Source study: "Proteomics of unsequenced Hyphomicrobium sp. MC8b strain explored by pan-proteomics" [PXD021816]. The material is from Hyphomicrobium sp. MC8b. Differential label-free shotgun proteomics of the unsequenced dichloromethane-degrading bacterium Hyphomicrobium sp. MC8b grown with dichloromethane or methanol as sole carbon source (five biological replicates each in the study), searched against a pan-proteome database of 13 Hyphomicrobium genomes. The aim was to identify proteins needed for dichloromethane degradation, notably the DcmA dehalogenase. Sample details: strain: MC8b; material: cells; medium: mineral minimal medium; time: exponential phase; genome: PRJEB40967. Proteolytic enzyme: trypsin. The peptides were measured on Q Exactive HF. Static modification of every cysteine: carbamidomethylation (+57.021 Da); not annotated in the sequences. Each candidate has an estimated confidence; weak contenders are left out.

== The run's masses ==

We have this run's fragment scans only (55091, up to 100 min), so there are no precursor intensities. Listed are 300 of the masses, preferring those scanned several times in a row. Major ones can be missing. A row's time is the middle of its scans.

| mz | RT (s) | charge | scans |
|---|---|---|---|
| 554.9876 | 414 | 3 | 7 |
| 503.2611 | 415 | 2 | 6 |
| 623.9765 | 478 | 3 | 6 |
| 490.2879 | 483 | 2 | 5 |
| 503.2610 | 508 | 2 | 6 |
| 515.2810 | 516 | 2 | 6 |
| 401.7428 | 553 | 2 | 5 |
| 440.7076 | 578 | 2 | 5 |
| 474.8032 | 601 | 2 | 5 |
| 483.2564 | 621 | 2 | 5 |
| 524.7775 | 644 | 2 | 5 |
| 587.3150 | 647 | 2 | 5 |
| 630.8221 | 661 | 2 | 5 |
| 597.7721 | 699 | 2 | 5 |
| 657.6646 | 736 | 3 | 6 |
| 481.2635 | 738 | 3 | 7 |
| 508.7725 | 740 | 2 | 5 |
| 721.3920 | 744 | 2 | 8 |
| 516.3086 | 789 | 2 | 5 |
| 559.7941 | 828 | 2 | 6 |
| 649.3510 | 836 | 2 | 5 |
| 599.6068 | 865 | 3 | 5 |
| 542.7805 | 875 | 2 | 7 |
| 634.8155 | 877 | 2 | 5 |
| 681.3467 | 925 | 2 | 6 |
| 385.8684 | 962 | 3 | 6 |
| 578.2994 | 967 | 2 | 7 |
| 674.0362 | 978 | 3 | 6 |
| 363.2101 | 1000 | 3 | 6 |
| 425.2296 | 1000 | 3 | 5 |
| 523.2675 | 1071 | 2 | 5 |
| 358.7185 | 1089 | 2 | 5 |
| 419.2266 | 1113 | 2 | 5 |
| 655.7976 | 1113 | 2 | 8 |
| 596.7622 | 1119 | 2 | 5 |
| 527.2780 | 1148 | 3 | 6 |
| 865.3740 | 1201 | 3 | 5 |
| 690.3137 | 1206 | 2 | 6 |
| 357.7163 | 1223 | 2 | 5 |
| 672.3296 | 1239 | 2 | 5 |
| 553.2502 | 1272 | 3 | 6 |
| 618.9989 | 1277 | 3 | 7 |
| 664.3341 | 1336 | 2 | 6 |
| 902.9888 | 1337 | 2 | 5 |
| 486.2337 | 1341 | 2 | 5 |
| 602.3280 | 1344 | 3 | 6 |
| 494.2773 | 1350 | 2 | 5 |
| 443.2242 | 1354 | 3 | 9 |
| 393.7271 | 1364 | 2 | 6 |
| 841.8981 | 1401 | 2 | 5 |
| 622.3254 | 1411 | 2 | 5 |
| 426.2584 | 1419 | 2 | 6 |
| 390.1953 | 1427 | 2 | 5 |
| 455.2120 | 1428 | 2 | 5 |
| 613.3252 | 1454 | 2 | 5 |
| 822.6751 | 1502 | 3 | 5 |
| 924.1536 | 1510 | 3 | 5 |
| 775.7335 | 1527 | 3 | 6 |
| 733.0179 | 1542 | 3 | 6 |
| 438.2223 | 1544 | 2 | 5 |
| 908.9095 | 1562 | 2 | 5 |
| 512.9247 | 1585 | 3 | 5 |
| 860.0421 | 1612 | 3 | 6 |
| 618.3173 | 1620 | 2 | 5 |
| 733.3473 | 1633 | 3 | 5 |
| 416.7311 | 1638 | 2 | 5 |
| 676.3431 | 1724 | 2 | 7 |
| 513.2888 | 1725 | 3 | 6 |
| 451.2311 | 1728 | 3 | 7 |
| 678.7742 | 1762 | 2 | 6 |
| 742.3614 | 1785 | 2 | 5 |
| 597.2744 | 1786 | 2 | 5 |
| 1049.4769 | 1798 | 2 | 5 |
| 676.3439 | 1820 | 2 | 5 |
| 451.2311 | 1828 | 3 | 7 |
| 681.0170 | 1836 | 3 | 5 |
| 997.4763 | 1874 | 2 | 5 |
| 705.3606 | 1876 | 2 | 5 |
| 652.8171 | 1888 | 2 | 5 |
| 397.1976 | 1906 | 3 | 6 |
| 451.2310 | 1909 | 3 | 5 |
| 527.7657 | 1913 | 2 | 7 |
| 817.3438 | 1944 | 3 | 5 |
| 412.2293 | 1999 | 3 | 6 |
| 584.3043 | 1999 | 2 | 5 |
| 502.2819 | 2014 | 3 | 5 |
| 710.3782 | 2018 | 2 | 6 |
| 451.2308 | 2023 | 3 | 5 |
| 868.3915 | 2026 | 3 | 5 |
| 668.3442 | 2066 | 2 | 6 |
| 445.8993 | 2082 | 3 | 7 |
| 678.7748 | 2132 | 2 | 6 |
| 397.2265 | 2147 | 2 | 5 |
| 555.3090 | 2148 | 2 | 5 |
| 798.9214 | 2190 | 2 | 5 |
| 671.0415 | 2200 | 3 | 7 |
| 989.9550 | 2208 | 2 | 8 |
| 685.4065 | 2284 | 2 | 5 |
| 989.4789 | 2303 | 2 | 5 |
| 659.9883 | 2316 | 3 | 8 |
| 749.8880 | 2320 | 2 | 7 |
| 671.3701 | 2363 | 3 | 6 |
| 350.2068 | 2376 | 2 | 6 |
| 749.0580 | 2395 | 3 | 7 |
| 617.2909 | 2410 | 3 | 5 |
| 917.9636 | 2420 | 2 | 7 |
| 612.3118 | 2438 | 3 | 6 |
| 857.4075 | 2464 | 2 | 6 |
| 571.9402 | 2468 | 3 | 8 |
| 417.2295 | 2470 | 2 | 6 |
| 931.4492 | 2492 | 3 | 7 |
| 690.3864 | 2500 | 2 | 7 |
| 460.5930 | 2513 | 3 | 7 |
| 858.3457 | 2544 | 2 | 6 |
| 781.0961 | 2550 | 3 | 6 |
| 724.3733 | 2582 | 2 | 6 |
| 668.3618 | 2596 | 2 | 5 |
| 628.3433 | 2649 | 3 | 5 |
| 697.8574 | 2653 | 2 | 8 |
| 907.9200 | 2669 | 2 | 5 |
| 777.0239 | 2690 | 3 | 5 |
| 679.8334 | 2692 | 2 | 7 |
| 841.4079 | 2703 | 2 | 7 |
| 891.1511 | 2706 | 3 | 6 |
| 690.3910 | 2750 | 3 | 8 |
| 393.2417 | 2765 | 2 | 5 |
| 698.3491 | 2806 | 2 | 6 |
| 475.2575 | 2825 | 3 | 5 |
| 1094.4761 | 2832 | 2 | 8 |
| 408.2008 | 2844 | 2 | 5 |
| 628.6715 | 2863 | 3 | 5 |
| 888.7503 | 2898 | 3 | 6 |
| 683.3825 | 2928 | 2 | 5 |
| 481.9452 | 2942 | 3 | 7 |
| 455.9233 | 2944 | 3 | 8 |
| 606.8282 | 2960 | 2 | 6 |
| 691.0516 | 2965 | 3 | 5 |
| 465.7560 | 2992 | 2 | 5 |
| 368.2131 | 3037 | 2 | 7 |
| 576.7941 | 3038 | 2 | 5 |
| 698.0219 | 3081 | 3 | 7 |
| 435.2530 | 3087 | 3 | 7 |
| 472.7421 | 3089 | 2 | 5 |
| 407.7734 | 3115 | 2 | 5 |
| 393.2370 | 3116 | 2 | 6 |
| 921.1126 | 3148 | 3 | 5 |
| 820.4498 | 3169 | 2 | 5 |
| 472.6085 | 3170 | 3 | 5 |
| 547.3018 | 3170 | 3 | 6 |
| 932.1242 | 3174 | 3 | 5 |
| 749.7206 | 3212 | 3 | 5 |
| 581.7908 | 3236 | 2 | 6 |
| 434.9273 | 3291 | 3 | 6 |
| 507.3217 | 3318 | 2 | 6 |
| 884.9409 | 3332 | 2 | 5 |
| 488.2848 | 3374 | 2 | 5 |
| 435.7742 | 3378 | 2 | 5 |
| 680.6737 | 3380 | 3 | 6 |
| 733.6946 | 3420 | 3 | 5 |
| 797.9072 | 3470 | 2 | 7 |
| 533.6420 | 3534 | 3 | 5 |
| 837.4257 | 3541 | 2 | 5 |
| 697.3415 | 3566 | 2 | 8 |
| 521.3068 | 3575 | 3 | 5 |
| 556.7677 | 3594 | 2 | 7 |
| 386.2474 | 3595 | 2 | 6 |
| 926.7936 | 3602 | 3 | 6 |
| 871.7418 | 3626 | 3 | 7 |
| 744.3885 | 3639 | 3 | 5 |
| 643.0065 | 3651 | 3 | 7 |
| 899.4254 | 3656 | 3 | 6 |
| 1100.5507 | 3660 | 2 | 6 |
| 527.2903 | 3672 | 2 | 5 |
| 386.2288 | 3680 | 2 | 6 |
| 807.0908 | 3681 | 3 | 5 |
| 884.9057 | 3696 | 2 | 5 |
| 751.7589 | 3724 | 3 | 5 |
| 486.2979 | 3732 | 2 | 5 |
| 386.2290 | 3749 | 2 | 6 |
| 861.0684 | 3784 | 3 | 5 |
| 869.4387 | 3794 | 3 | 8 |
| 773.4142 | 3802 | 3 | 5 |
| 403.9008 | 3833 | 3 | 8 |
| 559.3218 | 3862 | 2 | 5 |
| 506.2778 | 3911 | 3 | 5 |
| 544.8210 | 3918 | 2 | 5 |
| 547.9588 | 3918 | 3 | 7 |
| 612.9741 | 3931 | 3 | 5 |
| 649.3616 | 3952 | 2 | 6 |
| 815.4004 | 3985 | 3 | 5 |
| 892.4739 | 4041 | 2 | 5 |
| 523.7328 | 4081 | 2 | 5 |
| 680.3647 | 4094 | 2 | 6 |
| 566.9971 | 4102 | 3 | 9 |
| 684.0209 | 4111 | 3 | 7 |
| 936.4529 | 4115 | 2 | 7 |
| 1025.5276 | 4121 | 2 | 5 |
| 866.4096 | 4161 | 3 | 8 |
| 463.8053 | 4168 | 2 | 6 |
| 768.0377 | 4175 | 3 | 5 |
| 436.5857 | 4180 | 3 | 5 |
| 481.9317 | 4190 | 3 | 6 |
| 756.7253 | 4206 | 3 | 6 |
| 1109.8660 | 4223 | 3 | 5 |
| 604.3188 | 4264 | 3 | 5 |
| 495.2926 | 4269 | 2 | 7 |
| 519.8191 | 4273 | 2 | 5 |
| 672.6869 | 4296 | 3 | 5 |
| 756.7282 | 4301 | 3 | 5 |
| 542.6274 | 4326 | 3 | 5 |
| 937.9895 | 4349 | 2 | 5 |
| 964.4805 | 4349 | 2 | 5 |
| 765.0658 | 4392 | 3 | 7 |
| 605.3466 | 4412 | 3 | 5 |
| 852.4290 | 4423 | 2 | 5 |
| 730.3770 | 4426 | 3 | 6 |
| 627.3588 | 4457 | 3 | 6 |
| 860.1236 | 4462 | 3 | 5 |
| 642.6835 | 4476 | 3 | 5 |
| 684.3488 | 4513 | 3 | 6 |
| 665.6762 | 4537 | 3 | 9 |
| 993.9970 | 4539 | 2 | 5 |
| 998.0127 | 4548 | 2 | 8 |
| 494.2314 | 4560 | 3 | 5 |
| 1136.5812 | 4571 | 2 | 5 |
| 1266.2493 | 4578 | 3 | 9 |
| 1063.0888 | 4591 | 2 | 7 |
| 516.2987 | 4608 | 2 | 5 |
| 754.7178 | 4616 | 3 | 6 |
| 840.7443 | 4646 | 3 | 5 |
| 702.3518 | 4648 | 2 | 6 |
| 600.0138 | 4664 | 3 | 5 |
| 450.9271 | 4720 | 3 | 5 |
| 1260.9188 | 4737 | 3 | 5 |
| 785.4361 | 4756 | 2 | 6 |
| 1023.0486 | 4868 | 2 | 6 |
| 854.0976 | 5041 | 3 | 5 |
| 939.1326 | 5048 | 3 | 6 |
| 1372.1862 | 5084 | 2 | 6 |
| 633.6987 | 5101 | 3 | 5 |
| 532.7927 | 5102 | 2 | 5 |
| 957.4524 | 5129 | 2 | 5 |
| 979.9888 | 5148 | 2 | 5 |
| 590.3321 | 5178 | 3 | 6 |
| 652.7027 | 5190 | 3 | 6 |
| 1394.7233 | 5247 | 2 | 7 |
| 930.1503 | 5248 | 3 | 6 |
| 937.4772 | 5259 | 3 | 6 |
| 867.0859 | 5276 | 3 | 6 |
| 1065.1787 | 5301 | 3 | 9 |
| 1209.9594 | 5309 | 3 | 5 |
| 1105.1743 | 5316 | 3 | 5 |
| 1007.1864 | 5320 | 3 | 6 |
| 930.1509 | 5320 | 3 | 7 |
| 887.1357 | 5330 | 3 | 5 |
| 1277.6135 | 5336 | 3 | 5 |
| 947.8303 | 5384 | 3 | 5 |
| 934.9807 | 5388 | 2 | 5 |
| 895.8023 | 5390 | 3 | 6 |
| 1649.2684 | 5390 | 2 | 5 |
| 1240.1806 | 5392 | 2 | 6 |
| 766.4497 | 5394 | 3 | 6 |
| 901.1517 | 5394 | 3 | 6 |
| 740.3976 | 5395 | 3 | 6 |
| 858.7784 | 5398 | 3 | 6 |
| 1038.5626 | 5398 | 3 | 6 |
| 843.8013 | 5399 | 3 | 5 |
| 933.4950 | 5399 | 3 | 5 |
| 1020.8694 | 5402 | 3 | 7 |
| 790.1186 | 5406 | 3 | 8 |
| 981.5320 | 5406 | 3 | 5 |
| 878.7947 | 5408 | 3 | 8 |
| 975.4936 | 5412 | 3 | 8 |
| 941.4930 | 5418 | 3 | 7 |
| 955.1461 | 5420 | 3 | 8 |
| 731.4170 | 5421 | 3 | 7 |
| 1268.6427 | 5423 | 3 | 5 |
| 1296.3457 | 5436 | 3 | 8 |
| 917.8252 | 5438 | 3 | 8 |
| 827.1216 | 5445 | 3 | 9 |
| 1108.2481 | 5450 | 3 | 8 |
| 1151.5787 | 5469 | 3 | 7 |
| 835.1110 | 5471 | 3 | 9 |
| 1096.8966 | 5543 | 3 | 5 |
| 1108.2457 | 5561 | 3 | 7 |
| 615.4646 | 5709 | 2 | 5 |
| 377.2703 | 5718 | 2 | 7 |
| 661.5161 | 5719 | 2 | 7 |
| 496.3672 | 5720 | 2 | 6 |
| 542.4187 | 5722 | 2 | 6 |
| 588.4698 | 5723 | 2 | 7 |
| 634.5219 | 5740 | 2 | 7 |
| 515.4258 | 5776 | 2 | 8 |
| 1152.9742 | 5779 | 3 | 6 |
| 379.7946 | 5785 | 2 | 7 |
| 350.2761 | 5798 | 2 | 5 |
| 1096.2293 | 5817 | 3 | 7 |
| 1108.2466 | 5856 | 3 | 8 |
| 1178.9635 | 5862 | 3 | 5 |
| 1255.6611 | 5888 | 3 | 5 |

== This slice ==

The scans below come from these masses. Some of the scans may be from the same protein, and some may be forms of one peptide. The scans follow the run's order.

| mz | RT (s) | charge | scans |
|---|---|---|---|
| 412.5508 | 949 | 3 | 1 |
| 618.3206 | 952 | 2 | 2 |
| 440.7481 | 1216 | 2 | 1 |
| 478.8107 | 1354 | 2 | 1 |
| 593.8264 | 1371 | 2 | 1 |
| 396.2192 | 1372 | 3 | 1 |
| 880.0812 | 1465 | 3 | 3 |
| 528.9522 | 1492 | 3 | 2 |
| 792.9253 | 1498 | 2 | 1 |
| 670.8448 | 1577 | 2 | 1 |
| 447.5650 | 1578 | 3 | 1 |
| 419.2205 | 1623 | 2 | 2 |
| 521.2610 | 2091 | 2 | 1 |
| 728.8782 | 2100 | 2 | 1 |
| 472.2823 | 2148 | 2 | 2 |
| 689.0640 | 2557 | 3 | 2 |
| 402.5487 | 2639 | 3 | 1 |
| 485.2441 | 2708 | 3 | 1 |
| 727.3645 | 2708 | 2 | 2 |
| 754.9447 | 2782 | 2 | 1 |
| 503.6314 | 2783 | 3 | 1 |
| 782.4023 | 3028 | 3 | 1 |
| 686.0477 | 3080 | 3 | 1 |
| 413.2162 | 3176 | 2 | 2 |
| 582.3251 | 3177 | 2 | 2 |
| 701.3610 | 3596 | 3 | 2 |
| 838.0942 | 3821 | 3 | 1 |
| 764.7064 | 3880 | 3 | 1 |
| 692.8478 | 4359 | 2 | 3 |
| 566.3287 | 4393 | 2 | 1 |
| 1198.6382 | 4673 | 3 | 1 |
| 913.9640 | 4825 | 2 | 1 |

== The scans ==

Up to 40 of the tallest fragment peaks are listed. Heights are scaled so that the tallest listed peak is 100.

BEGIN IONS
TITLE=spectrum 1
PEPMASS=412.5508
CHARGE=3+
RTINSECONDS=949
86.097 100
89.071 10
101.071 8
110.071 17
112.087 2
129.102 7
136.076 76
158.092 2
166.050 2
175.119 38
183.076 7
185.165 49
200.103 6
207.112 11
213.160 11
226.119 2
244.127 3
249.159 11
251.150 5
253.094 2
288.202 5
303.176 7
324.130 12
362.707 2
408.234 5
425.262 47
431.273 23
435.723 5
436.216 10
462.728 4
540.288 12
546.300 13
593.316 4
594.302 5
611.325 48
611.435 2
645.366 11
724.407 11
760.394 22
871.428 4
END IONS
Ranking:
1. LYAQDVDKQR, 99%
From: Sulfite reductase [NADPH] hemoprotein beta-component (cysI, A0A1I7NVX0, Hyphomicrobium facile)
Fragment annotation:
mz,ion
175.12,y1+
303.18,y2+
431.27,y3+
546.30,y4+
645.37,y5+
760.39,y6+
158.09,y1-NH3+
871.43,y7-NH3+
435.72,y7-H2O++
436.22,y7-NH3++
249.16,a2+
200.10,int AQ
244.13,int DK
86.10,immonium L/I
101.07,immonium Q
112.09,immonium R-NH3
136.08,immonium Y

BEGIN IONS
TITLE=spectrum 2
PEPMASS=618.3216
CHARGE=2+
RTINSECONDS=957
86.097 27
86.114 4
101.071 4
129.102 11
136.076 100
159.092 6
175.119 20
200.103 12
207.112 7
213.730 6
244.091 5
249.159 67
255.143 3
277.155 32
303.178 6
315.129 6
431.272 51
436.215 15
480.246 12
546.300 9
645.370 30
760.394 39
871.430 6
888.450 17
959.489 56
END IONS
The same neutral mass as scan 1, in a different charge state and at about the same time. Recurring here: that scan's y1+, y2+, y3+, y4+, y5+ and y6+.
Ranking:
1. LYAQDVDKQR, 99%
From: Sulfite reductase [NADPH] hemoprotein beta-component (cysI, A0A1I7NVX0, Hyphomicrobium facile)
Fragment annotation:
mz,ion
175.12,y1+
303.18,y2+
431.27,y3+
546.30,y4+
645.37,y5+
760.39,y6+
888.45,y7+
959.49,y8+
480.25,y8++
277.16,b2+
871.43,y7-NH3+
436.22,y7-NH3++
249.16,a2+
200.10,int AQ
244.09,int QD
315.13,int AQD
86.10,immonium L/I
101.07,immonium Q
136.08,immonium Y

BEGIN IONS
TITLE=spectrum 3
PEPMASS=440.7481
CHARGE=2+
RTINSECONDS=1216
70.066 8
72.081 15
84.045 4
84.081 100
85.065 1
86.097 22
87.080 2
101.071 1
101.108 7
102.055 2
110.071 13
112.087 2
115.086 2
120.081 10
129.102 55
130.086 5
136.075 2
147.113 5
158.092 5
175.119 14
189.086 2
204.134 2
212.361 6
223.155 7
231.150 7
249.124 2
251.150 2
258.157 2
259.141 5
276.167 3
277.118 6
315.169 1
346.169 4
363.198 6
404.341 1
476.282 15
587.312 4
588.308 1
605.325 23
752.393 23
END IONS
Ranking:
1. KLSEFTR, 30%
2. something unlisted, 70%
From: Uncharacterized protein (SAMN04488557_2910, A0A1I7NQI7, Hyphomicrobium facile), if the peptide is right
Fragment annotation:
mz,ion
175.12,y1+
276.17,y2+
752.39,y6+
605.33,b5+
158.09,y1-NH3+
258.16,y2-H2O+
259.14,y2-NH3+
587.31,b5-H2O+
588.31,b5-NH3+
101.11,a1+
84.05,immonium E-H2O
84.08,immonium K-NH3
86.10,immonium L/I
102.06,immonium E
112.09,immonium R-NH3
120.08,immonium F

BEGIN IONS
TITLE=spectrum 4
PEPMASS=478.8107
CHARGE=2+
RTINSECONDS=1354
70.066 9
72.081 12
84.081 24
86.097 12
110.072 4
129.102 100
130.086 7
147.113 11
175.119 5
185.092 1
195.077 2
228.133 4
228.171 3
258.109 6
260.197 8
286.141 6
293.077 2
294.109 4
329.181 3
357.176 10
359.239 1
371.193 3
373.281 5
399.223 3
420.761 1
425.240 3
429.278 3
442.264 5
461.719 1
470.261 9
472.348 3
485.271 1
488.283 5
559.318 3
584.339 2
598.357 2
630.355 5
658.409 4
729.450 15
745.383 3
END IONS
Ranking:
1. INTLAALIK, 85%
2. something unlisted, 15%
From: AraC-type DNA-binding protein (SAMN04488557_2680, A0A1I7NQ33, Hyphomicrobium facile)
Fragment annotation:
mz,ion
147.11,y1+
260.20,y2+
373.28,y3+
228.13,b2+
329.18,b3+
442.26,b4+
584.34,b6+
129.10,y1-H2O+
130.09,y1-NH3+
425.24,b4-NH3+
84.08,immonium K-NH3
86.10,immonium L/I
Probably co-isolated: NPDAAELAR (2+), giving y1+ 175.12, y3+ 359.24, y4+ 488.28, y5+ 559.32, y6+ 630.36, y7+ 745.38

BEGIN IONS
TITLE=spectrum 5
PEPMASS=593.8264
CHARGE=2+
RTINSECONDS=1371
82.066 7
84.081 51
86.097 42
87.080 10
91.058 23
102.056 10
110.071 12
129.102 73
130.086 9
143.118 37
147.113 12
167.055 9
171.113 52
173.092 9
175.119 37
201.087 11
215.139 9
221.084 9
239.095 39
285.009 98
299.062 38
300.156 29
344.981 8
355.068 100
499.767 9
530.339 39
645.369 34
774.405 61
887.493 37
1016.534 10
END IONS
Ranking:
1. VAEIEDKINR, 50%
2. VAELEDKINR, 50%
I/L variants: identical fragment masses.
From: Transcription elongation factor GreA (greA, A0A1I7NWJ7, Hyphomicrobium facile)
Fragment annotation for the leading candidate:
mz,ion
175.12,y1+
530.34,y4+
645.37,y5+
774.41,y6+
887.49,y7+
1016.53,y8+
171.11,b2+
300.16,b3+
499.77,y8-H2O++
143.12,a2+
173.09,int AE-CO
201.09,int AE
84.08,immonium K-NH3
86.10,immonium L/I
102.06,immonium E

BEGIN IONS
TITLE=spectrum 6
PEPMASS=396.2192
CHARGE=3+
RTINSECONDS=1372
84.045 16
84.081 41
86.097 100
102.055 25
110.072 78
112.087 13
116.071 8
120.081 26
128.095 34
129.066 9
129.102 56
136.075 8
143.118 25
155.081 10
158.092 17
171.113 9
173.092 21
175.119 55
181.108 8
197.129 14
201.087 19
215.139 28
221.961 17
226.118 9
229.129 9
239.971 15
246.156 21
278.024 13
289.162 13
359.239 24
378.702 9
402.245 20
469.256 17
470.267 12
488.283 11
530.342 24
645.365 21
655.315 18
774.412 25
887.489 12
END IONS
Ranking:
1. VAEIEDKINR, 50%
2. VAELEDKINR, 50%
I/L variants: identical fragment masses.
From: Transcription elongation factor GreA (greA, A0A1I7NWJ7, Hyphomicrobium facile)
Fragment annotation for the leading candidate:
mz,ion
175.12,y1+
289.16,y2+
402.25,y3+
530.34,y4+
645.37,y5+
774.41,y6+
887.49,y7+
171.11,b2+
158.09,y1-NH3+
378.70,y6-H2O++
143.12,a2+
84.05,immonium E-H2O
84.08,immonium K-NH3
86.10,immonium L/I
102.06,immonium E
112.09,immonium R-NH3

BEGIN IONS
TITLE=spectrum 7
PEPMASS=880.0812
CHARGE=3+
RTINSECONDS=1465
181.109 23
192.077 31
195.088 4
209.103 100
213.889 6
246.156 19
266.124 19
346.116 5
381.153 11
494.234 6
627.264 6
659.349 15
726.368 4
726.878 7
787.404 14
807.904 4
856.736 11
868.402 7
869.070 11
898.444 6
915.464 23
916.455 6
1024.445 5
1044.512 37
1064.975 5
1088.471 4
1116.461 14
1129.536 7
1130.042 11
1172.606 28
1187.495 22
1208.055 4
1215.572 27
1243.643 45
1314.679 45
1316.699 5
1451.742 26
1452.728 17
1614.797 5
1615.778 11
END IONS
Ranking:
1. AHGDLSENAEYHAAKEQQGLNEAR, 99%
From: Transcription elongation factor GreA (greA, A0A1I7NWJ7, Hyphomicrobium facile)
Fragment annotation:
mz,ion
246.16,y2+
659.35,y6+
787.40,y7+
915.46,y8+
1044.51,y9+
1172.61,y10+
1243.64,y11+
1314.68,y12+
1451.74,y13+
726.37,y13++
1614.80,y14+
807.90,y14++
1129.54,y20++
1215.57,y22++
209.10,b2+
266.12,b3+
381.15,b4+
494.23,b5+
1024.45,b10+
1187.50,b11+
898.44,y8-NH3+
181.11,a2+
195.09,int HG
1130.04,y20++ iso1

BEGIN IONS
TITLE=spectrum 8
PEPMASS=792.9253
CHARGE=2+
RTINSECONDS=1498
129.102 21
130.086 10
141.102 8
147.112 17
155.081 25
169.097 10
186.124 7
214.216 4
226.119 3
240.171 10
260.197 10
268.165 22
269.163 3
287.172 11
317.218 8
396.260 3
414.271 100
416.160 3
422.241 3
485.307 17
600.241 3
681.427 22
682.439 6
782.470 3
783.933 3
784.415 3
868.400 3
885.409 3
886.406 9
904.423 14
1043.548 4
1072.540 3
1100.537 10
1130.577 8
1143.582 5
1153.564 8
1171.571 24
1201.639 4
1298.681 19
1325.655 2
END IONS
Ranking:
1. KGTPASCTTPVAPGIK, 99%
From: a variant or close relative of Formate dehydrogenase alpha subunit (SAMN04488557_0828, A0A1I7MZ81, Hyphomicrobium facile)
Fragment annotation:
mz,ion
147.11,y1+
260.20,y2+
317.22,y3+
414.27,y4+
485.31,y5+
681.43,y7+
782.47,y8+
1043.55,y10+
1130.58,y11+
1201.64,y12+
1298.68,y13+
186.12,b2+
287.17,b3+
904.42,b9+
1100.54,b11+
1171.57,b12+
1325.66,b14+
129.10,y1-H2O+
130.09,y1-NH3+
396.26,y4-H2O+
169.10,b2-NH3+
269.16,b3-H2O+
886.41,b9-H2O+
1153.56,b12-H2O+
1072.54,a11+
1143.58,a12+
783.93,prec-H2O++
784.42,prec-NH3++
155.08,int PG
226.12,int APG
268.17,int PVA
416.16,int PASC
422.24,int PVAPG

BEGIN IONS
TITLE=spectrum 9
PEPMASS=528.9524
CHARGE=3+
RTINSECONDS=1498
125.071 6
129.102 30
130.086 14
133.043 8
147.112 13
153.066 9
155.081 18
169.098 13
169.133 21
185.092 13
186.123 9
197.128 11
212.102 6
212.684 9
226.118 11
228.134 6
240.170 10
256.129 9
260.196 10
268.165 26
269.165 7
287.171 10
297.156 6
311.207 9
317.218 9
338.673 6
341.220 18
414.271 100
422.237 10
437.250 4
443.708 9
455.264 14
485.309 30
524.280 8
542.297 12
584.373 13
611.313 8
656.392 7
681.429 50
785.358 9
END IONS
Same neutral mass as scan 8, in a different charge state and at about the same time. Shared peaks include that scan's b2+, b3+, y1+, y2+, y3+, y4+, y5+ and y7+.
Ranking:
1. KGTPASCTTPVAPGIK, 99%
From: a variant or close relative of Formate dehydrogenase alpha subunit (SAMN04488557_0828, A0A1I7MZ81, Hyphomicrobium facile)
Fragment annotation:
mz,ion
147.11,y1+
260.20,y2+
317.22,y3+
414.27,y4+
485.31,y5+
584.37,y6+
681.43,y7+
341.22,y7++
186.12,b2+
287.17,b3+
455.26,b5+
228.13,b5++
542.30,b6+
129.10,y1-H2O+
130.09,y1-NH3+
169.10,b2-NH3+
269.17,b3-H2O+
437.25,b5-H2O+
524.28,b6-H2O+
785.36,b8-H2O+
443.71,b9-H2O++
155.08,int PG
169.13,int PV-CO
197.13,int PV
226.12,int APG
256.13,int GTP
268.17,int PVA
422.24,int PVAPG
133.04,immonium C(cam)

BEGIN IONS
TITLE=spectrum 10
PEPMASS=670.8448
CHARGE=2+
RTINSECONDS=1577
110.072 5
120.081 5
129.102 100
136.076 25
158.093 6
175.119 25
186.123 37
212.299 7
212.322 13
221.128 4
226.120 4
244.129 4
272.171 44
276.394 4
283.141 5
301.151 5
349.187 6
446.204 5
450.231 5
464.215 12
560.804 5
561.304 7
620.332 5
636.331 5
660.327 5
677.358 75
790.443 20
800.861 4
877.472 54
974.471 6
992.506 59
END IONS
Ranking:
1. YGKDSIGGITSSR, 99%
From: Formate dehydrogenase alpha subunit (SAMN04488557_0828, A0A1I7MZ81, Hyphomicrobium facile)
Fragment annotation:
mz,ion
175.12,y1+
450.23,y4+
620.33,y6+
677.36,y7+
790.44,y8+
877.47,y9+
560.80,y11++
349.19,b3+
464.22,b4+
992.51,b10+
158.09,y1-NH3+
660.33,y7-NH3+
446.20,b4-H2O+
186.12,int GK
244.13,int KD
301.15,int GKD
136.08,immonium Y
561.30,y11++ iso1

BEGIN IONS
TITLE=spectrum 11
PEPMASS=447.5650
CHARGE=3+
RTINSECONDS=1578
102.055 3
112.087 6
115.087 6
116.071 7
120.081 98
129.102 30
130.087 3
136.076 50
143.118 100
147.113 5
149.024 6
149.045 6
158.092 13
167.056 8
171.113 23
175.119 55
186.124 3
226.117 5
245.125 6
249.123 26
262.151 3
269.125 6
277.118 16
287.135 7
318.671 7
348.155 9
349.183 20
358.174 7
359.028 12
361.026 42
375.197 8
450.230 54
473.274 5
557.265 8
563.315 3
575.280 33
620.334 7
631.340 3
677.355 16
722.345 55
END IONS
The same neutral mass as scan 10, at another charge and at about the same time. Shared peaks include that scan's b3+, y1+, y4+, y6+ and y7+.
Ranking:
1. YGKDSIGGITSSR, 99%
From: Formate dehydrogenase alpha subunit (SAMN04488557_0828, A0A1I7MZ81, Hyphomicrobium facile)
Fragment annotation:
mz,ion
175.12,y1+
262.15,y2+
450.23,y4+
563.32,y5+
620.33,y6+
677.36,y7+
349.18,b3+
158.09,y1-NH3+
245.13,y2-NH3+
575.28,b12-NH3++
112.09,immonium R-NH3
136.08,immonium Y

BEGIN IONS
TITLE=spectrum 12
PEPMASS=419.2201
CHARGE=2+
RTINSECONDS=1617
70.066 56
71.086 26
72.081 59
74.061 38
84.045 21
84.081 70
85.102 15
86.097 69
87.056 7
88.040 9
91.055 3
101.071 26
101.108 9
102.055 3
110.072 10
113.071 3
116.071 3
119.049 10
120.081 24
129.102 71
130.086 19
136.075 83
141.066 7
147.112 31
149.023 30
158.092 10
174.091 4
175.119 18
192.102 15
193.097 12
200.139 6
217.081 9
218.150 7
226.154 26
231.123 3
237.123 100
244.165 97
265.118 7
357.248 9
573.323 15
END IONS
Ranking:
1. TYTDLPK, 95%
From: Inorganic pyrophosphatase (ppa, N0B9G5, Hyphomicrobium denitrificans)
Fragment annotation:
mz,ion
147.11,y1+
244.17,y2+
357.25,y3+
573.32,y5+
265.12,b2+
129.10,y1-H2O+
130.09,y1-NH3+
226.15,y2-H2O+
74.06,a1+
237.12,a2+
217.08,int TD
70.07,immonium P
84.08,immonium K-NH3
86.10,immonium L/I
88.04,immonium D
101.11,immonium K
136.08,immonium Y

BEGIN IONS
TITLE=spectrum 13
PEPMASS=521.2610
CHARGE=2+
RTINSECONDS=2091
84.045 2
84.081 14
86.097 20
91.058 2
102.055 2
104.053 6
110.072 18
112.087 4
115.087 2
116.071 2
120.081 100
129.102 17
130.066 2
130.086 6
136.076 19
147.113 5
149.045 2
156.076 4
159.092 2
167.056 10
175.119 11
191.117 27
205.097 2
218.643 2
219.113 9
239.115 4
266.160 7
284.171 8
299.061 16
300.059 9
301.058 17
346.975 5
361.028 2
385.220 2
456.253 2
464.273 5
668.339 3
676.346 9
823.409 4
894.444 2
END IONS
Ranking:
1. FAFGYATHK, 99%
From: Formate dehydrogenase alpha subunit (SAMN04488557_0828, A0A1I7MZ81, Hyphomicrobium facile)
Fragment annotation:
mz,ion
147.11,y1+
284.17,y2+
385.22,y3+
456.25,y4+
676.35,y6+
823.41,y7+
894.44,y8+
219.11,b2+
129.10,y1-H2O+
130.09,y1-NH3+
266.16,y2-H2O+
191.12,a2+
205.10,int FG
239.12,int TH
84.08,immonium K-NH3
110.07,immonium H
120.08,immonium F
136.08,immonium Y

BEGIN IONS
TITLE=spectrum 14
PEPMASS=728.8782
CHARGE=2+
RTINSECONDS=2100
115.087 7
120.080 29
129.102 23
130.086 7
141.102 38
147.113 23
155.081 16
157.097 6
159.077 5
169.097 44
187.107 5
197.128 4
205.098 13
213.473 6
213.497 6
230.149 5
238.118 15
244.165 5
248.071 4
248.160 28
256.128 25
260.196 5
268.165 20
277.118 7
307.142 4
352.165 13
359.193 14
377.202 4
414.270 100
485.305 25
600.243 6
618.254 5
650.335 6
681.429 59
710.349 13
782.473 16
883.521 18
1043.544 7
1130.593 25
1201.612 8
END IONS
Compared with scan 9, the neutral mass is about 128.09 Da lighter. Shared peaks include scan 9's y1+, y2+, y4+, y5+ and y7+. Moved by the same mass: scan 9's b3+ to 159.08 (b2+ here).
Ranking:
1. GTPASCTTPVAPGIK, 99%
From: Formate dehydrogenase alpha subunit (SAMN04488557_0828, A0A1I7MZ81, Hyphomicrobium facile)
Fragment annotation:
mz,ion
147.11,y1+
260.20,y2+
414.27,y4+
485.31,y5+
681.43,y7+
782.47,y8+
883.52,y9+
1043.54,y10+
1130.59,y11+
1201.61,y12+
159.08,b2+
256.13,b3+
129.10,y1-H2O+
130.09,y1-NH3+
238.12,b3-H2O+
141.10,int PA-CO
155.08,int PG
169.10,int PA
197.13,int PV
248.07,int SC
268.17,int PVA
618.25,int PASCTT

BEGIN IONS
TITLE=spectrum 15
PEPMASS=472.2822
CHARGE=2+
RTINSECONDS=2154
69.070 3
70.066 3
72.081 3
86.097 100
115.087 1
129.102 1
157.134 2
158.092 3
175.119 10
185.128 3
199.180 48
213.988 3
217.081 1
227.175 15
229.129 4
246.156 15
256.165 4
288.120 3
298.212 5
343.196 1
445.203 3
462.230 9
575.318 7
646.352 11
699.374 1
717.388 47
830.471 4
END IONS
Ranking:
1. IIAAISEAR, 99%
From: Transcription elongation factor GreA (greA, A0A1I7NWJ7, Hyphomicrobium facile)
Fragment annotation:
mz,ion
175.12,y1+
246.16,y2+
462.23,y4+
575.32,y5+
646.35,y6+
717.39,y7+
830.47,y8+
227.18,b2+
298.21,b3+
158.09,y1-NH3+
229.13,y2-NH3+
445.20,y4-NH3+
699.37,y7-H2O+
199.18,a2+
157.13,int IA-CO
185.13,int IA
217.08,int SE
256.17,int IAA
288.12,int SEA
343.20,int AAIS
86.10,immonium L/I

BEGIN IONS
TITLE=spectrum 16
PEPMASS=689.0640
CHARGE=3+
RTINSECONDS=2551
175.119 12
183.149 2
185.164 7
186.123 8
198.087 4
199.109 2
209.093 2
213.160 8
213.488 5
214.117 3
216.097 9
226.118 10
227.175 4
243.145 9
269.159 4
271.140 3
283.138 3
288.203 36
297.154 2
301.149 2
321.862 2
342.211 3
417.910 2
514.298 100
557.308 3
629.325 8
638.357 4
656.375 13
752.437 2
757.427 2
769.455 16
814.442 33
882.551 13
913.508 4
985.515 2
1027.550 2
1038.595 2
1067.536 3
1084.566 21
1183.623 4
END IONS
Ranking:
1. AGSVNKVILVGNVGKDPEIR, 99%
From: Single-stranded DNA-binding protein (SAMN04488557_1131, A0A1I7N2Q4, Hyphomicrobium facile)
Fragment annotation:
mz,ion
175.12,y1+
288.20,y2+
514.30,y4+
629.33,y5+
757.43,y6+
814.44,y7+
913.51,y8+
1027.55,y9+
1084.57,y10+
216.10,b3+
557.31,b6+
656.38,b7+
769.46,b8+
882.55,b9+
1067.54,y10-NH3+
198.09,b3-H2O+
297.15,b4-H2O+
638.36,b7-H2O+
752.44,b8-NH3+
185.16,int VI-CO
186.12,int GK
213.16,int VI
214.12,int VN
227.18,int IL
243.15,int NK
271.14,int VGN
283.14,int SVN-H2O
301.15,int SVN
342.21,int VNK

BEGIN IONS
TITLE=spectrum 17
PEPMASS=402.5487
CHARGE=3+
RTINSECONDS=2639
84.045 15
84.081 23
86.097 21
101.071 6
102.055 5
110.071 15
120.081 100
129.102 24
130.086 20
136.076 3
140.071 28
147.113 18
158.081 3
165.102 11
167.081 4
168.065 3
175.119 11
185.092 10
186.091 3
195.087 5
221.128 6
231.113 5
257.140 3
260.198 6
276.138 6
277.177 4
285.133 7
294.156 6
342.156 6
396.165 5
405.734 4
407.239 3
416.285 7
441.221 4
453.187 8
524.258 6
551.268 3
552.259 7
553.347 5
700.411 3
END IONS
Ranking:
1. ETFQFHGVIK, 99%
From: Sulfite reductase [NADPH] hemoprotein beta-component (cysI, A0A1I7NVX0, Hyphomicrobium facile)
Fragment annotation:
mz,ion
147.11,y1+
260.20,y2+
416.29,y4+
553.35,y5+
277.18,y5++
700.41,y6+
129.10,y1-H2O+
130.09,y1-NH3+
102.06,a1+
195.09,int HG
257.14,int FH-CO
285.13,int FH
294.16,int HGV
342.16,int FHG
407.24,int HGVI
441.22,int FHGV
84.05,immonium E-H2O
84.08,immonium K-NH3
86.10,immonium L/I
101.07,immonium Q
110.07,immonium H
120.08,immonium F

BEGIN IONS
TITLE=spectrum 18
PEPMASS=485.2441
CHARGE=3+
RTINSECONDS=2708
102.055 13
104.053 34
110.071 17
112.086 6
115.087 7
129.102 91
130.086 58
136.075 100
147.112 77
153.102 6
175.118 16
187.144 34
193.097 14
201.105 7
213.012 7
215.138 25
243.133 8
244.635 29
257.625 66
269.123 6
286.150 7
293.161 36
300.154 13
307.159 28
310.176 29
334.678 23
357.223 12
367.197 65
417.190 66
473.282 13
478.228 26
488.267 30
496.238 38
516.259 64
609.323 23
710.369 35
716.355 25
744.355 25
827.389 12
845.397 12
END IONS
Ranking:
1. MERVPMTLEGYK, 50%
2. MERVPMTIEGYK, 50%
I/L variants: identical fragment masses.
From: Transcription elongation factor GreA (greA, A0A1I7NWJ7, Hyphomicrobium facile)
Fragment annotation for the leading candidate:
mz,ion
147.11,y1+
310.18,y2+
367.20,y3+
496.24,y4+
609.32,y5+
710.37,y6+
417.19,b3+
516.26,b4+
307.16,b5++
744.36,b6+
845.40,b7+
129.10,y1-H2O+
130.09,y1-NH3+
478.23,y4-H2O+
827.39,b7-H2O+
488.27,a4+
716.36,a6+
187.14,int TL-CO
215.14,int TL
243.13,int LE
286.15,int ER
300.15,int LEG
102.06,immonium E
104.05,immonium M
112.09,immonium R-NH3
136.08,immonium Y

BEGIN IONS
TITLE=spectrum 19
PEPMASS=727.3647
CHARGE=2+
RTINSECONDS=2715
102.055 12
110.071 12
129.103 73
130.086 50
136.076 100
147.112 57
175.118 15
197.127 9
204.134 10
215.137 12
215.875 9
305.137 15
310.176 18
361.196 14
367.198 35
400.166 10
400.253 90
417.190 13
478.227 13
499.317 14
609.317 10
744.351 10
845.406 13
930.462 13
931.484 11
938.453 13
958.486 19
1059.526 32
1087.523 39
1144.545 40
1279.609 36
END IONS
Ranking:
1. MERVPMTLEGYK, 50%
2. MERVPMTIEGYK, 50%
I/L variants: identical fragment masses.
From: Transcription elongation factor GreA (greA, A0A1I7NWJ7, Hyphomicrobium facile)
Fragment annotation for the leading candidate:
mz,ion
147.11,y1+
310.18,y2+
367.20,y3+
609.32,y5+
938.45,y8+
417.19,b3+
744.35,b6+
845.41,b7+
958.49,b8+
1087.52,b9+
1144.55,b10+
129.10,y1-H2O+
130.09,y1-NH3+
478.23,y4-H2O+
400.17,b3-NH3+
1059.53,a9+
197.13,int VP
215.14,int TL
102.06,immonium E
136.08,immonium Y

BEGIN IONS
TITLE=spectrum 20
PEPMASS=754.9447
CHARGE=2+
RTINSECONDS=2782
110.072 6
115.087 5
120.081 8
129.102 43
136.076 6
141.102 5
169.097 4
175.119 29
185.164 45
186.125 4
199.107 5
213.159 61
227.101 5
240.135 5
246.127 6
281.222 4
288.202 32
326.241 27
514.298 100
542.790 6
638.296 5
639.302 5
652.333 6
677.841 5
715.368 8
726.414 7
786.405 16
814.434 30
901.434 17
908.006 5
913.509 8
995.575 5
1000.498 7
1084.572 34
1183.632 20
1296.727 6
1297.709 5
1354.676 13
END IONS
Against scan 16, this peptide measures about 556.30 Da lighter. The peaks in common include that scan's y1+, y2+, y4+, y7+, y8+ and y10+. Moved by the same mass: that scan's b8+ to 213.16 (b2+ here).
Ranking:
1. VILVGNVGKDPEIR, 99%
From: Single-stranded DNA-binding protein (SAMN04488557_1131, A0A1I7N2Q4, Hyphomicrobium facile)
Fragment annotation:
mz,ion
175.12,y1+
288.20,y2+
514.30,y4+
814.43,y7+
913.51,y8+
1084.57,y10+
542.79,y10++
1183.63,y11+
1296.73,y12+
213.16,b2+
326.24,b3+
995.58,b10+
185.16,a2+
186.13,int GK
199.11,int PE-CO
227.10,int PE

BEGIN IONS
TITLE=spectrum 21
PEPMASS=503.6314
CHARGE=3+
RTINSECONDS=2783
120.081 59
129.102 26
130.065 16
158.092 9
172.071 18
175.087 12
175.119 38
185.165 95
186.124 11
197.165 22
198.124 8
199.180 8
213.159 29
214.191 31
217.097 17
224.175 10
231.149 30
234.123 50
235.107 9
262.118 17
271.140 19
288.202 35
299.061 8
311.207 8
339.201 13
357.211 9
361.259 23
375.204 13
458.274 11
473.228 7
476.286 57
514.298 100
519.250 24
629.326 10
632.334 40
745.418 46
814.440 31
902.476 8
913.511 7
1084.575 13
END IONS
Same neutral mass as scan 20, in a different charge state and at about the same time. Recurring here: that scan's b2+, y1+, y2+, y4+, y7+, y8+ and y10+.
Ranking:
1. VILVGNVGKDPEIR, 99%
From: Single-stranded DNA-binding protein (SAMN04488557_1131, A0A1I7N2Q4, Hyphomicrobium facile)
Fragment annotation:
mz,ion
175.12,y1+
288.20,y2+
514.30,y4+
629.33,y5+
814.44,y7+
913.51,y8+
1084.58,y10+
213.16,b2+
158.09,y1-NH3+
185.17,a2+
271.14,int VGN

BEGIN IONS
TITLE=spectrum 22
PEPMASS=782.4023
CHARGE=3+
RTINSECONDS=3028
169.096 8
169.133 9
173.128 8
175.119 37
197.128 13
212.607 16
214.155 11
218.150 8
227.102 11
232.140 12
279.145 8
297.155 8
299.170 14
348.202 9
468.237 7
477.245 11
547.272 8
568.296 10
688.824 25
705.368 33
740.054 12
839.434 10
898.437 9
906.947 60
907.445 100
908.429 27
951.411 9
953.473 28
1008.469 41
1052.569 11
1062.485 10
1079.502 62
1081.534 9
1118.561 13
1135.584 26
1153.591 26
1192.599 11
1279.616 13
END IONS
Ranking:
1. TQDGRPIANLSIATSDTWRDK, 90%
From: Single-stranded DNA-binding protein (SAMN04488557_1131, A0A1I7N2Q4, Hyphomicrobium facile)
Fragment annotation:
mz,ion
705.37,y5+
907.45,y7+
1008.47,y8+
1079.50,y9+
1192.60,y10+
1279.62,y11+
839.43,b8+
953.47,b9+
477.25,b9++
1153.59,b11+
1062.49,y9-NH3+
468.24,b9-H2O++
1135.58,b11-H2O+
568.30,b11-H2O++
299.17,int IAN

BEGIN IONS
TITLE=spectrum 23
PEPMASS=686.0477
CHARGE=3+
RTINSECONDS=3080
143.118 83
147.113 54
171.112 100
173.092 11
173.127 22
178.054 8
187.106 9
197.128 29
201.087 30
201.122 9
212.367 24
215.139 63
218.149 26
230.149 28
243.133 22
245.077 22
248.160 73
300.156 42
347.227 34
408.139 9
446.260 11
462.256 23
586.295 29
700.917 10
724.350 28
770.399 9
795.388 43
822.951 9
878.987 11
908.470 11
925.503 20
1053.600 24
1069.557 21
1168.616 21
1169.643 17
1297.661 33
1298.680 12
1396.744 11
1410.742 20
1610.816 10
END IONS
Ranking:
1. VAEIEDKINRAEVIDITK, 75%
2. something unlisted, 25%
From: Transcription elongation factor GreA (greA, A0A1I7NWJ7, Hyphomicrobium facile), if the peptide is right
Fragment annotation:
mz,ion
147.11,y1+
248.16,y2+
878.99,y15++
171.11,b2+
300.16,b3+
1168.62,b10+
230.15,y2-H2O+
143.12,a2+
Probably co-isolated: VSADRGWTSTSIAYDEVAK (3+), giving b2+ 187.11, y2+ 218.15, y4+ 446.26, b6+ 586.30, y6+ 724.35, y7+ 795.39, y8+ 908.47

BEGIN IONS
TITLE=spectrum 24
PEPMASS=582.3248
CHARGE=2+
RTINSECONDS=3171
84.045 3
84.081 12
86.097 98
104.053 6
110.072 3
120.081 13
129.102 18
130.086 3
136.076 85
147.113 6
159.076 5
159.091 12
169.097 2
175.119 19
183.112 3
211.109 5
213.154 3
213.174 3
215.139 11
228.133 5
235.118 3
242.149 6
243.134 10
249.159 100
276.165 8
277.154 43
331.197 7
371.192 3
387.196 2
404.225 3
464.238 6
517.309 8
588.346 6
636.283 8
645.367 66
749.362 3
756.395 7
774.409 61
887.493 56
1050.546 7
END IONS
Ranking:
1. LYIEGALQTR, 99%
From: Single-stranded DNA-binding protein (SAMN04488557_1131, A0A1I7N2Q4, Hyphomicrobium facile)
Fragment annotation:
mz,ion
175.12,y1+
276.17,y2+
404.23,y3+
517.31,y4+
588.35,y5+
645.37,y6+
774.41,y7+
887.49,y8+
277.15,b2+
387.20,y3-NH3+
756.40,y7-H2O+
249.16,a2+
215.14,int IE-CO
242.15,int LQ
243.13,int IE
371.19,int IEGA
84.05,immonium E-H2O
86.10,immonium L/I
136.08,immonium Y

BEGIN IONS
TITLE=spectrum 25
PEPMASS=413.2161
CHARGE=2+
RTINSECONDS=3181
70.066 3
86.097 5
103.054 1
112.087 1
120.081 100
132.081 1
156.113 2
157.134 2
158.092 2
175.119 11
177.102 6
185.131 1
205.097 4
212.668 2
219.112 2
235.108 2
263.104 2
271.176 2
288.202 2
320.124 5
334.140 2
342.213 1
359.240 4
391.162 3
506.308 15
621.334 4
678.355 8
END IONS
Ranking:
1. FGDFAIR, 99%
From: Sulfite reductase [NADPH] hemoprotein beta-component (cysI, A0A1I7NVX0, Hyphomicrobium facile)
Fragment annotation:
mz,ion
175.12,y1+
288.20,y2+
359.24,y3+
506.31,y4+
621.33,y5+
678.36,y6+
205.10,b2+
320.12,b3+
158.09,y1-NH3+
271.18,y2-NH3+
342.21,y3-NH3+
177.10,a2+
219.11,int FA
235.11,int DF-CO
263.10,int DF
334.14,int DFA
391.16,int GDFA
86.10,immonium L/I
112.09,immonium R-NH3
120.08,immonium F

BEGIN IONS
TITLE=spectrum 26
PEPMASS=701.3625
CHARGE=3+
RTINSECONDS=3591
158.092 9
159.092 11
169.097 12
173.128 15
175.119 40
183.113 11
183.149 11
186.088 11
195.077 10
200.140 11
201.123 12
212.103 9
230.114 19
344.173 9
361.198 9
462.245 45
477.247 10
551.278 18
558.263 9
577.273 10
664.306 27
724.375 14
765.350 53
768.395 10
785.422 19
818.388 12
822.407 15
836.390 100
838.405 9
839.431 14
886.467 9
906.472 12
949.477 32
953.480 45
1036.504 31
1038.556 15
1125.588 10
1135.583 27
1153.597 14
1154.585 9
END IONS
Compared with scan 22, this peptide measures about 243.12 Da lighter. The peaks in common include that scan's b8+, b9+, b9++ and b11+. Shifted by that mass: that scan's y5+ to 462.25 (y3+ here), y8+ to 765.35 (y6+ here), y9+ to 836.39 (y7+ here), y10+ to 949.48 (y8+ here), y11+ to 1036.50 (y9+ here).
Ranking:
1. TQDGRPIANLSIATSDTWR, 99%
From: Single-stranded DNA-binding protein (SAMN04488557_1131, A0A1I7N2Q4, Hyphomicrobium facile)
Fragment annotation:
mz,ion
175.12,y1+
361.20,y2+
462.25,y3+
577.27,y4+
664.31,y5+
765.35,y6+
836.39,y7+
949.48,y8+
1036.50,y9+
724.38,y13++
230.11,b2+
558.26,b5+
768.40,b7+
839.43,b8+
953.48,b9+
477.25,b9++
1153.60,b11+
158.09,y1-NH3+
344.17,y2-NH3+
212.10,b2-H2O+
822.41,b8-NH3+
1135.58,b11-H2O+
173.13,int LS-CO
183.11,int LS-H2O
186.09,int AN
201.12,int LS
159.09,immonium W

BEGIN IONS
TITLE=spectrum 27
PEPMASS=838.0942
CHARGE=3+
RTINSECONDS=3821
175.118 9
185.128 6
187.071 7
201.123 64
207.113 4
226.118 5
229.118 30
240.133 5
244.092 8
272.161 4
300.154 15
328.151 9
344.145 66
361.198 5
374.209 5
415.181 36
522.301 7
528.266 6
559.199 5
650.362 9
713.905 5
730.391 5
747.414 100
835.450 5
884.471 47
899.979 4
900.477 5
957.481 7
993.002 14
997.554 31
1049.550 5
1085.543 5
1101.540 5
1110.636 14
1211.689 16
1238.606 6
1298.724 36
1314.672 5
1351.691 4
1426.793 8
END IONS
Ranking:
1. DIADICGTTLFSVSRVLTTWEK, 15%
2. IDDIAAAAGMST(+27.99)SSLHAHFKAITR, 10%
3. IDDIAAAAGMSTSSLHAHFKAIT(+27.99)R, 10%
4. IDDIAAAAGMSTS(+27.99)SLHAHFKAITR, 5%
5. something unlisted, 60%
Fragment annotation for the leading candidate:
mz,ion
993.00,y17++
1049.55,y18++
229.12,b2+
300.15,b3+
415.18,b4+
528.27,b5+
201.12,a2+
272.16,a3+

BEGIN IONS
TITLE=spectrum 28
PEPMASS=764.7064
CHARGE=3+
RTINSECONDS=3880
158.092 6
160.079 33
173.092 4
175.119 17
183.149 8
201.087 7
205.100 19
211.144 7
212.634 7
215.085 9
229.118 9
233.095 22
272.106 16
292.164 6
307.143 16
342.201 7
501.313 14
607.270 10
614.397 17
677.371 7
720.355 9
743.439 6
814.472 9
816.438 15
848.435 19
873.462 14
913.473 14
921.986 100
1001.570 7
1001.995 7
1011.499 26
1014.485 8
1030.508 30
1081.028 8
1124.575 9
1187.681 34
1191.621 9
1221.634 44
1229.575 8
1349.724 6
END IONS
Ranking:
1. MTGCPNGCARPYLAEIGLVGR, 99%
From: Sulfite reductase [NADPH] hemoprotein beta-component (cysI, A0A1I7NVX0, Hyphomicrobium facile)
Fragment annotation:
mz,ion
175.12,y1+
501.31,y5+
614.40,y6+
743.44,y7+
814.47,y8+
1187.68,y11+
816.44,y15++
873.46,y16++
921.99,y17++
1002.00,y18++
1030.51,y19++
1081.03,y20++
233.10,b2+
158.09,y1-NH3+
913.47,y17-NH3++
215.09,b2-H2O+
272.11,b3-H2O+
205.10,a2+
173.09,int AE-CO
201.09,int AE

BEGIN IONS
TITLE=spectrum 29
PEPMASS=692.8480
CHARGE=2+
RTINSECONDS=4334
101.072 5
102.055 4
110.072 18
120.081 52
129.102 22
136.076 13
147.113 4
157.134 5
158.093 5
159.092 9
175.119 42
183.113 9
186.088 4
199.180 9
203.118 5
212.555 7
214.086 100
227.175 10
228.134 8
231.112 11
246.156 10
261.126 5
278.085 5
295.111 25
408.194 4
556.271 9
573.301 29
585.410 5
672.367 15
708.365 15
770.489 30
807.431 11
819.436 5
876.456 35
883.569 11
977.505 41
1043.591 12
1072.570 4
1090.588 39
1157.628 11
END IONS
Ranking:
1. FM(+15.99)LTGFVPTAER, 99%
From: Formate dehydrogenase alpha subunit (SAMN04488557_0828, A0A1I7MZ81, Hyphomicrobium facile)
Fragment annotation:
mz,ion
175.12,y1+
573.30,y5+
672.37,y6+
819.44,y7+
876.46,y8+
977.51,y9+
1090.59,y10+
295.11,b2+
408.19,b3+
158.09,y1-NH3+
556.27,y5-NH3+
1072.57,y10-H2O+
231.11,b2-CH4SO+
261.13,int M(+15.99)L
102.06,immonium E
120.08,immonium F

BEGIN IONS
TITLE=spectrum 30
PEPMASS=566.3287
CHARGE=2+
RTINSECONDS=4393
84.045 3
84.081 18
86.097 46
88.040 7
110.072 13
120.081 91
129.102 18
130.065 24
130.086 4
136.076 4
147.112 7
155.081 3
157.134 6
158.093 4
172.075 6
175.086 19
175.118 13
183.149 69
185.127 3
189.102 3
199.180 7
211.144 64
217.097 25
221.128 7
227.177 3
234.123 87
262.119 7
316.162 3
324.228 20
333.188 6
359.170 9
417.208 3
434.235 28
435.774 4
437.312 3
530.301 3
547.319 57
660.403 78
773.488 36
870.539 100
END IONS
Ranking:
1. NFPLILTTGR, 99%
From: Formate dehydrogenase alpha subunit (SAMN04488557_0828, A0A1I7MZ81, Hyphomicrobium facile)
Fragment annotation:
mz,ion
175.12,y1+
333.19,y3+
434.24,y4+
547.32,y5+
660.40,y6+
773.49,y7+
870.54,y8+
435.77,y8++
262.12,b2+
359.17,b3+
158.09,y1-NH3+
316.16,y3-NH3+
417.21,y4-NH3+
234.12,a2+
183.15,int PL-CO
199.18,int LI-CO
211.14,int PL
227.18,int LI
324.23,int PLI
437.31,int PLIL
86.10,immonium L/I
120.08,immonium F

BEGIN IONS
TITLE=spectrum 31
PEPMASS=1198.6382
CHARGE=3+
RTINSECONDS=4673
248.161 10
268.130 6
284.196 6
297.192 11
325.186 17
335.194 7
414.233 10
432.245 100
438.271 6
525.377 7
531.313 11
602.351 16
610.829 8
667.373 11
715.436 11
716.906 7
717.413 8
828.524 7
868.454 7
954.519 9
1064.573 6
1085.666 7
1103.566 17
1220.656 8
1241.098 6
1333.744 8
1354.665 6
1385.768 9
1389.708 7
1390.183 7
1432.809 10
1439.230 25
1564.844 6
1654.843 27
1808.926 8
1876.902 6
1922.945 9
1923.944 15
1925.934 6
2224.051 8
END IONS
Ranking: not identified

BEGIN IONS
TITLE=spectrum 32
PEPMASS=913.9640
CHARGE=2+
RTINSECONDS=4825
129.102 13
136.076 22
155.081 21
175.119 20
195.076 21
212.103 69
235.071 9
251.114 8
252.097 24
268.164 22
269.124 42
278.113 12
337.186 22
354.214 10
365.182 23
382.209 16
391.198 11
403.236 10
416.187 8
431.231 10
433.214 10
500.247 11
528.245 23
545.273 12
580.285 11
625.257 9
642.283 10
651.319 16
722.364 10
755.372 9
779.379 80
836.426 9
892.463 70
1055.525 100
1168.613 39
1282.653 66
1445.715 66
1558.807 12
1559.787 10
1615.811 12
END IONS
Ranking:
1. NPGLYNLYLGAAFNGSR, 99%
From: Sulfite reductase [NADPH] hemoprotein beta-component (cysI, A0A1I7NVX0, Hyphomicrobium facile)
Fragment annotation:
mz,ion
175.12,y1+
433.21,y4+
580.29,y5+
651.32,y6+
722.36,y7+
779.38,y8+
892.46,y9+
1055.53,y10+
1168.61,y11+
1282.65,y12+
1445.72,y13+
1558.81,y14+
1615.81,y15+
212.10,b2+
269.12,b3+
382.21,b4+
545.27,b5+
416.19,y4-NH3+
195.08,b2-NH3+
251.11,b3-H2O+
252.10,b3-NH3+
365.18,b4-NH3+
528.25,b5-NH3+
642.28,b6-NH3+
755.37,b7-NH3+
354.21,a4+
155.08,int PG
268.16,int PGL
278.11,int YN
391.20,int LYN
431.23,int PGLY
136.08,immonium Y

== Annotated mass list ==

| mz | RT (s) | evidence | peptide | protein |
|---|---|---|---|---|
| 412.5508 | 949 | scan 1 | LYAQDVDKQR | cysI |
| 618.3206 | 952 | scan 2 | LYAQDVDKQR | cysI |
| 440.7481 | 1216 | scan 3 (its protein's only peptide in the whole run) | KLSEFTR (only a guess) | Uncharacterized protein (A0A1I7NQI7), if the peptide is right (rests on one peptide) |
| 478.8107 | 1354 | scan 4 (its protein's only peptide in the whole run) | INTLAALIK | AraC-type DNA-binding protein (A0A1I7NQ33) (rests on one peptide) |
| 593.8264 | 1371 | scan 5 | VAEIEDKINR (I or L uncertain) | greA |
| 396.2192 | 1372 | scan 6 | VAEIEDKINR (I or L uncertain) | greA |
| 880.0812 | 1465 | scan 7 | AHGDLSENAEYHAAKEQQGLNEAR | greA |
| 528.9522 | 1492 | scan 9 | KGTPASCTTPVAPGIK | a variant or close relative of Formate dehydrogenase alpha subunit (A0A1I7MZ81) |
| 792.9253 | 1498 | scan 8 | KGTPASCTTPVAPGIK | a variant or close relative of Formate dehydrogenase alpha subunit (A0A1I7MZ81) |
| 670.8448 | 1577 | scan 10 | YGKDSIGGITSSR | Formate dehydrogenase alpha subunit (A0A1I7MZ81) |
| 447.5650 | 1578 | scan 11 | YGKDSIGGITSSR | Formate dehydrogenase alpha subunit (A0A1I7MZ81) |
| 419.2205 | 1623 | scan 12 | TYTDLPK | ppa |
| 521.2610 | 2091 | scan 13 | FAFGYATHK | Formate dehydrogenase alpha subunit (A0A1I7MZ81) |
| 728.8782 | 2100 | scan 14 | GTPASCTTPVAPGIK | Formate dehydrogenase alpha subunit (A0A1I7MZ81) |
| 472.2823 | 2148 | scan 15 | IIAAISEAR | greA |
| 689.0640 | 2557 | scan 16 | AGSVNKVILVGNVGKDPEIR | Single-stranded DNA-binding protein (A0A1I7N2Q4) |
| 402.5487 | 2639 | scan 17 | ETFQFHGVIK | cysI |
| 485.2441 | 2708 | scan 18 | MERVPMTLEGYK (I or L uncertain) | greA |
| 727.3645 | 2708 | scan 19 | MERVPMTLEGYK (I or L uncertain) | greA |
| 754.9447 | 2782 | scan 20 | VILVGNVGKDPEIR | Single-stranded DNA-binding protein (A0A1I7N2Q4) |
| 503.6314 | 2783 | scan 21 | VILVGNVGKDPEIR | Single-stranded DNA-binding protein (A0A1I7N2Q4) |
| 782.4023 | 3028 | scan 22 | TQDGRPIANLSIATSDTWRDK | Single-stranded DNA-binding protein (A0A1I7N2Q4) |
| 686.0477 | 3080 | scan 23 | VAEIEDKINRAEVIDITK (uncertain) | greA, if the peptide is right |
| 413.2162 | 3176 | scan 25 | FGDFAIR | cysI |
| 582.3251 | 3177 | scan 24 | LYIEGALQTR | Single-stranded DNA-binding protein (A0A1I7N2Q4) |
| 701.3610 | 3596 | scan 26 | TQDGRPIANLSIATSDTWR | Single-stranded DNA-binding protein (A0A1I7N2Q4) |
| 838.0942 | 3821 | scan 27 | DIADICGTTLFSVSRVLTTWEK (only a guess) | - |
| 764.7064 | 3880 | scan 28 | MTGCPNGCARPYLAEIGLVGR | cysI |
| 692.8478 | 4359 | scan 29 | FM(+15.99)LTGFVPTAER | Formate dehydrogenase alpha subunit (A0A1I7MZ81) |
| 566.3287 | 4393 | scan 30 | NFPLILTTGR | Formate dehydrogenase alpha subunit (A0A1I7MZ81) |
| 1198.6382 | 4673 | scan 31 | unknown | - |
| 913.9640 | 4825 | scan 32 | NPGLYNLYLGAAFNGSR | cysI |

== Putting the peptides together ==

- Scans 1, 2, 17, 25, 28 and 32: 5 peptides of Sulfite reductase [NADPH] hemoprotein beta-component (cysI, A0A1I7NVX0, Hyphomicrobium facile). These scans cover residues 107-116, 478-515, 519-528 and 550-556 of its 576 residues.
- Scans 5, 6, 7, 15, 18 and 19: 4 peptides of Transcription elongation factor GreA (greA, A0A1I7NWJ7, Hyphomicrobium facile). These scans cover residues 1-12 and 29-71 of its 157 residues. Scan 23 may belong here too.
- Scans 8, 9, 10, 11, 13, 14, 29 and 30: 6 peptides of Formate dehydrogenase alpha subunit (SAMN04488557_0828, A0A1I7MZ81, Hyphomicrobium facile) or of its close relatives.
- Scans 16, 20, 21, 22, 24 and 26: 5 peptides of Single-stranded DNA-binding protein (SAMN04488557_1131, A0A1I7N2Q4, Hyphomicrobium facile). These scans cover residues 2-21, 23-43 and 78-87 of its 178 residues.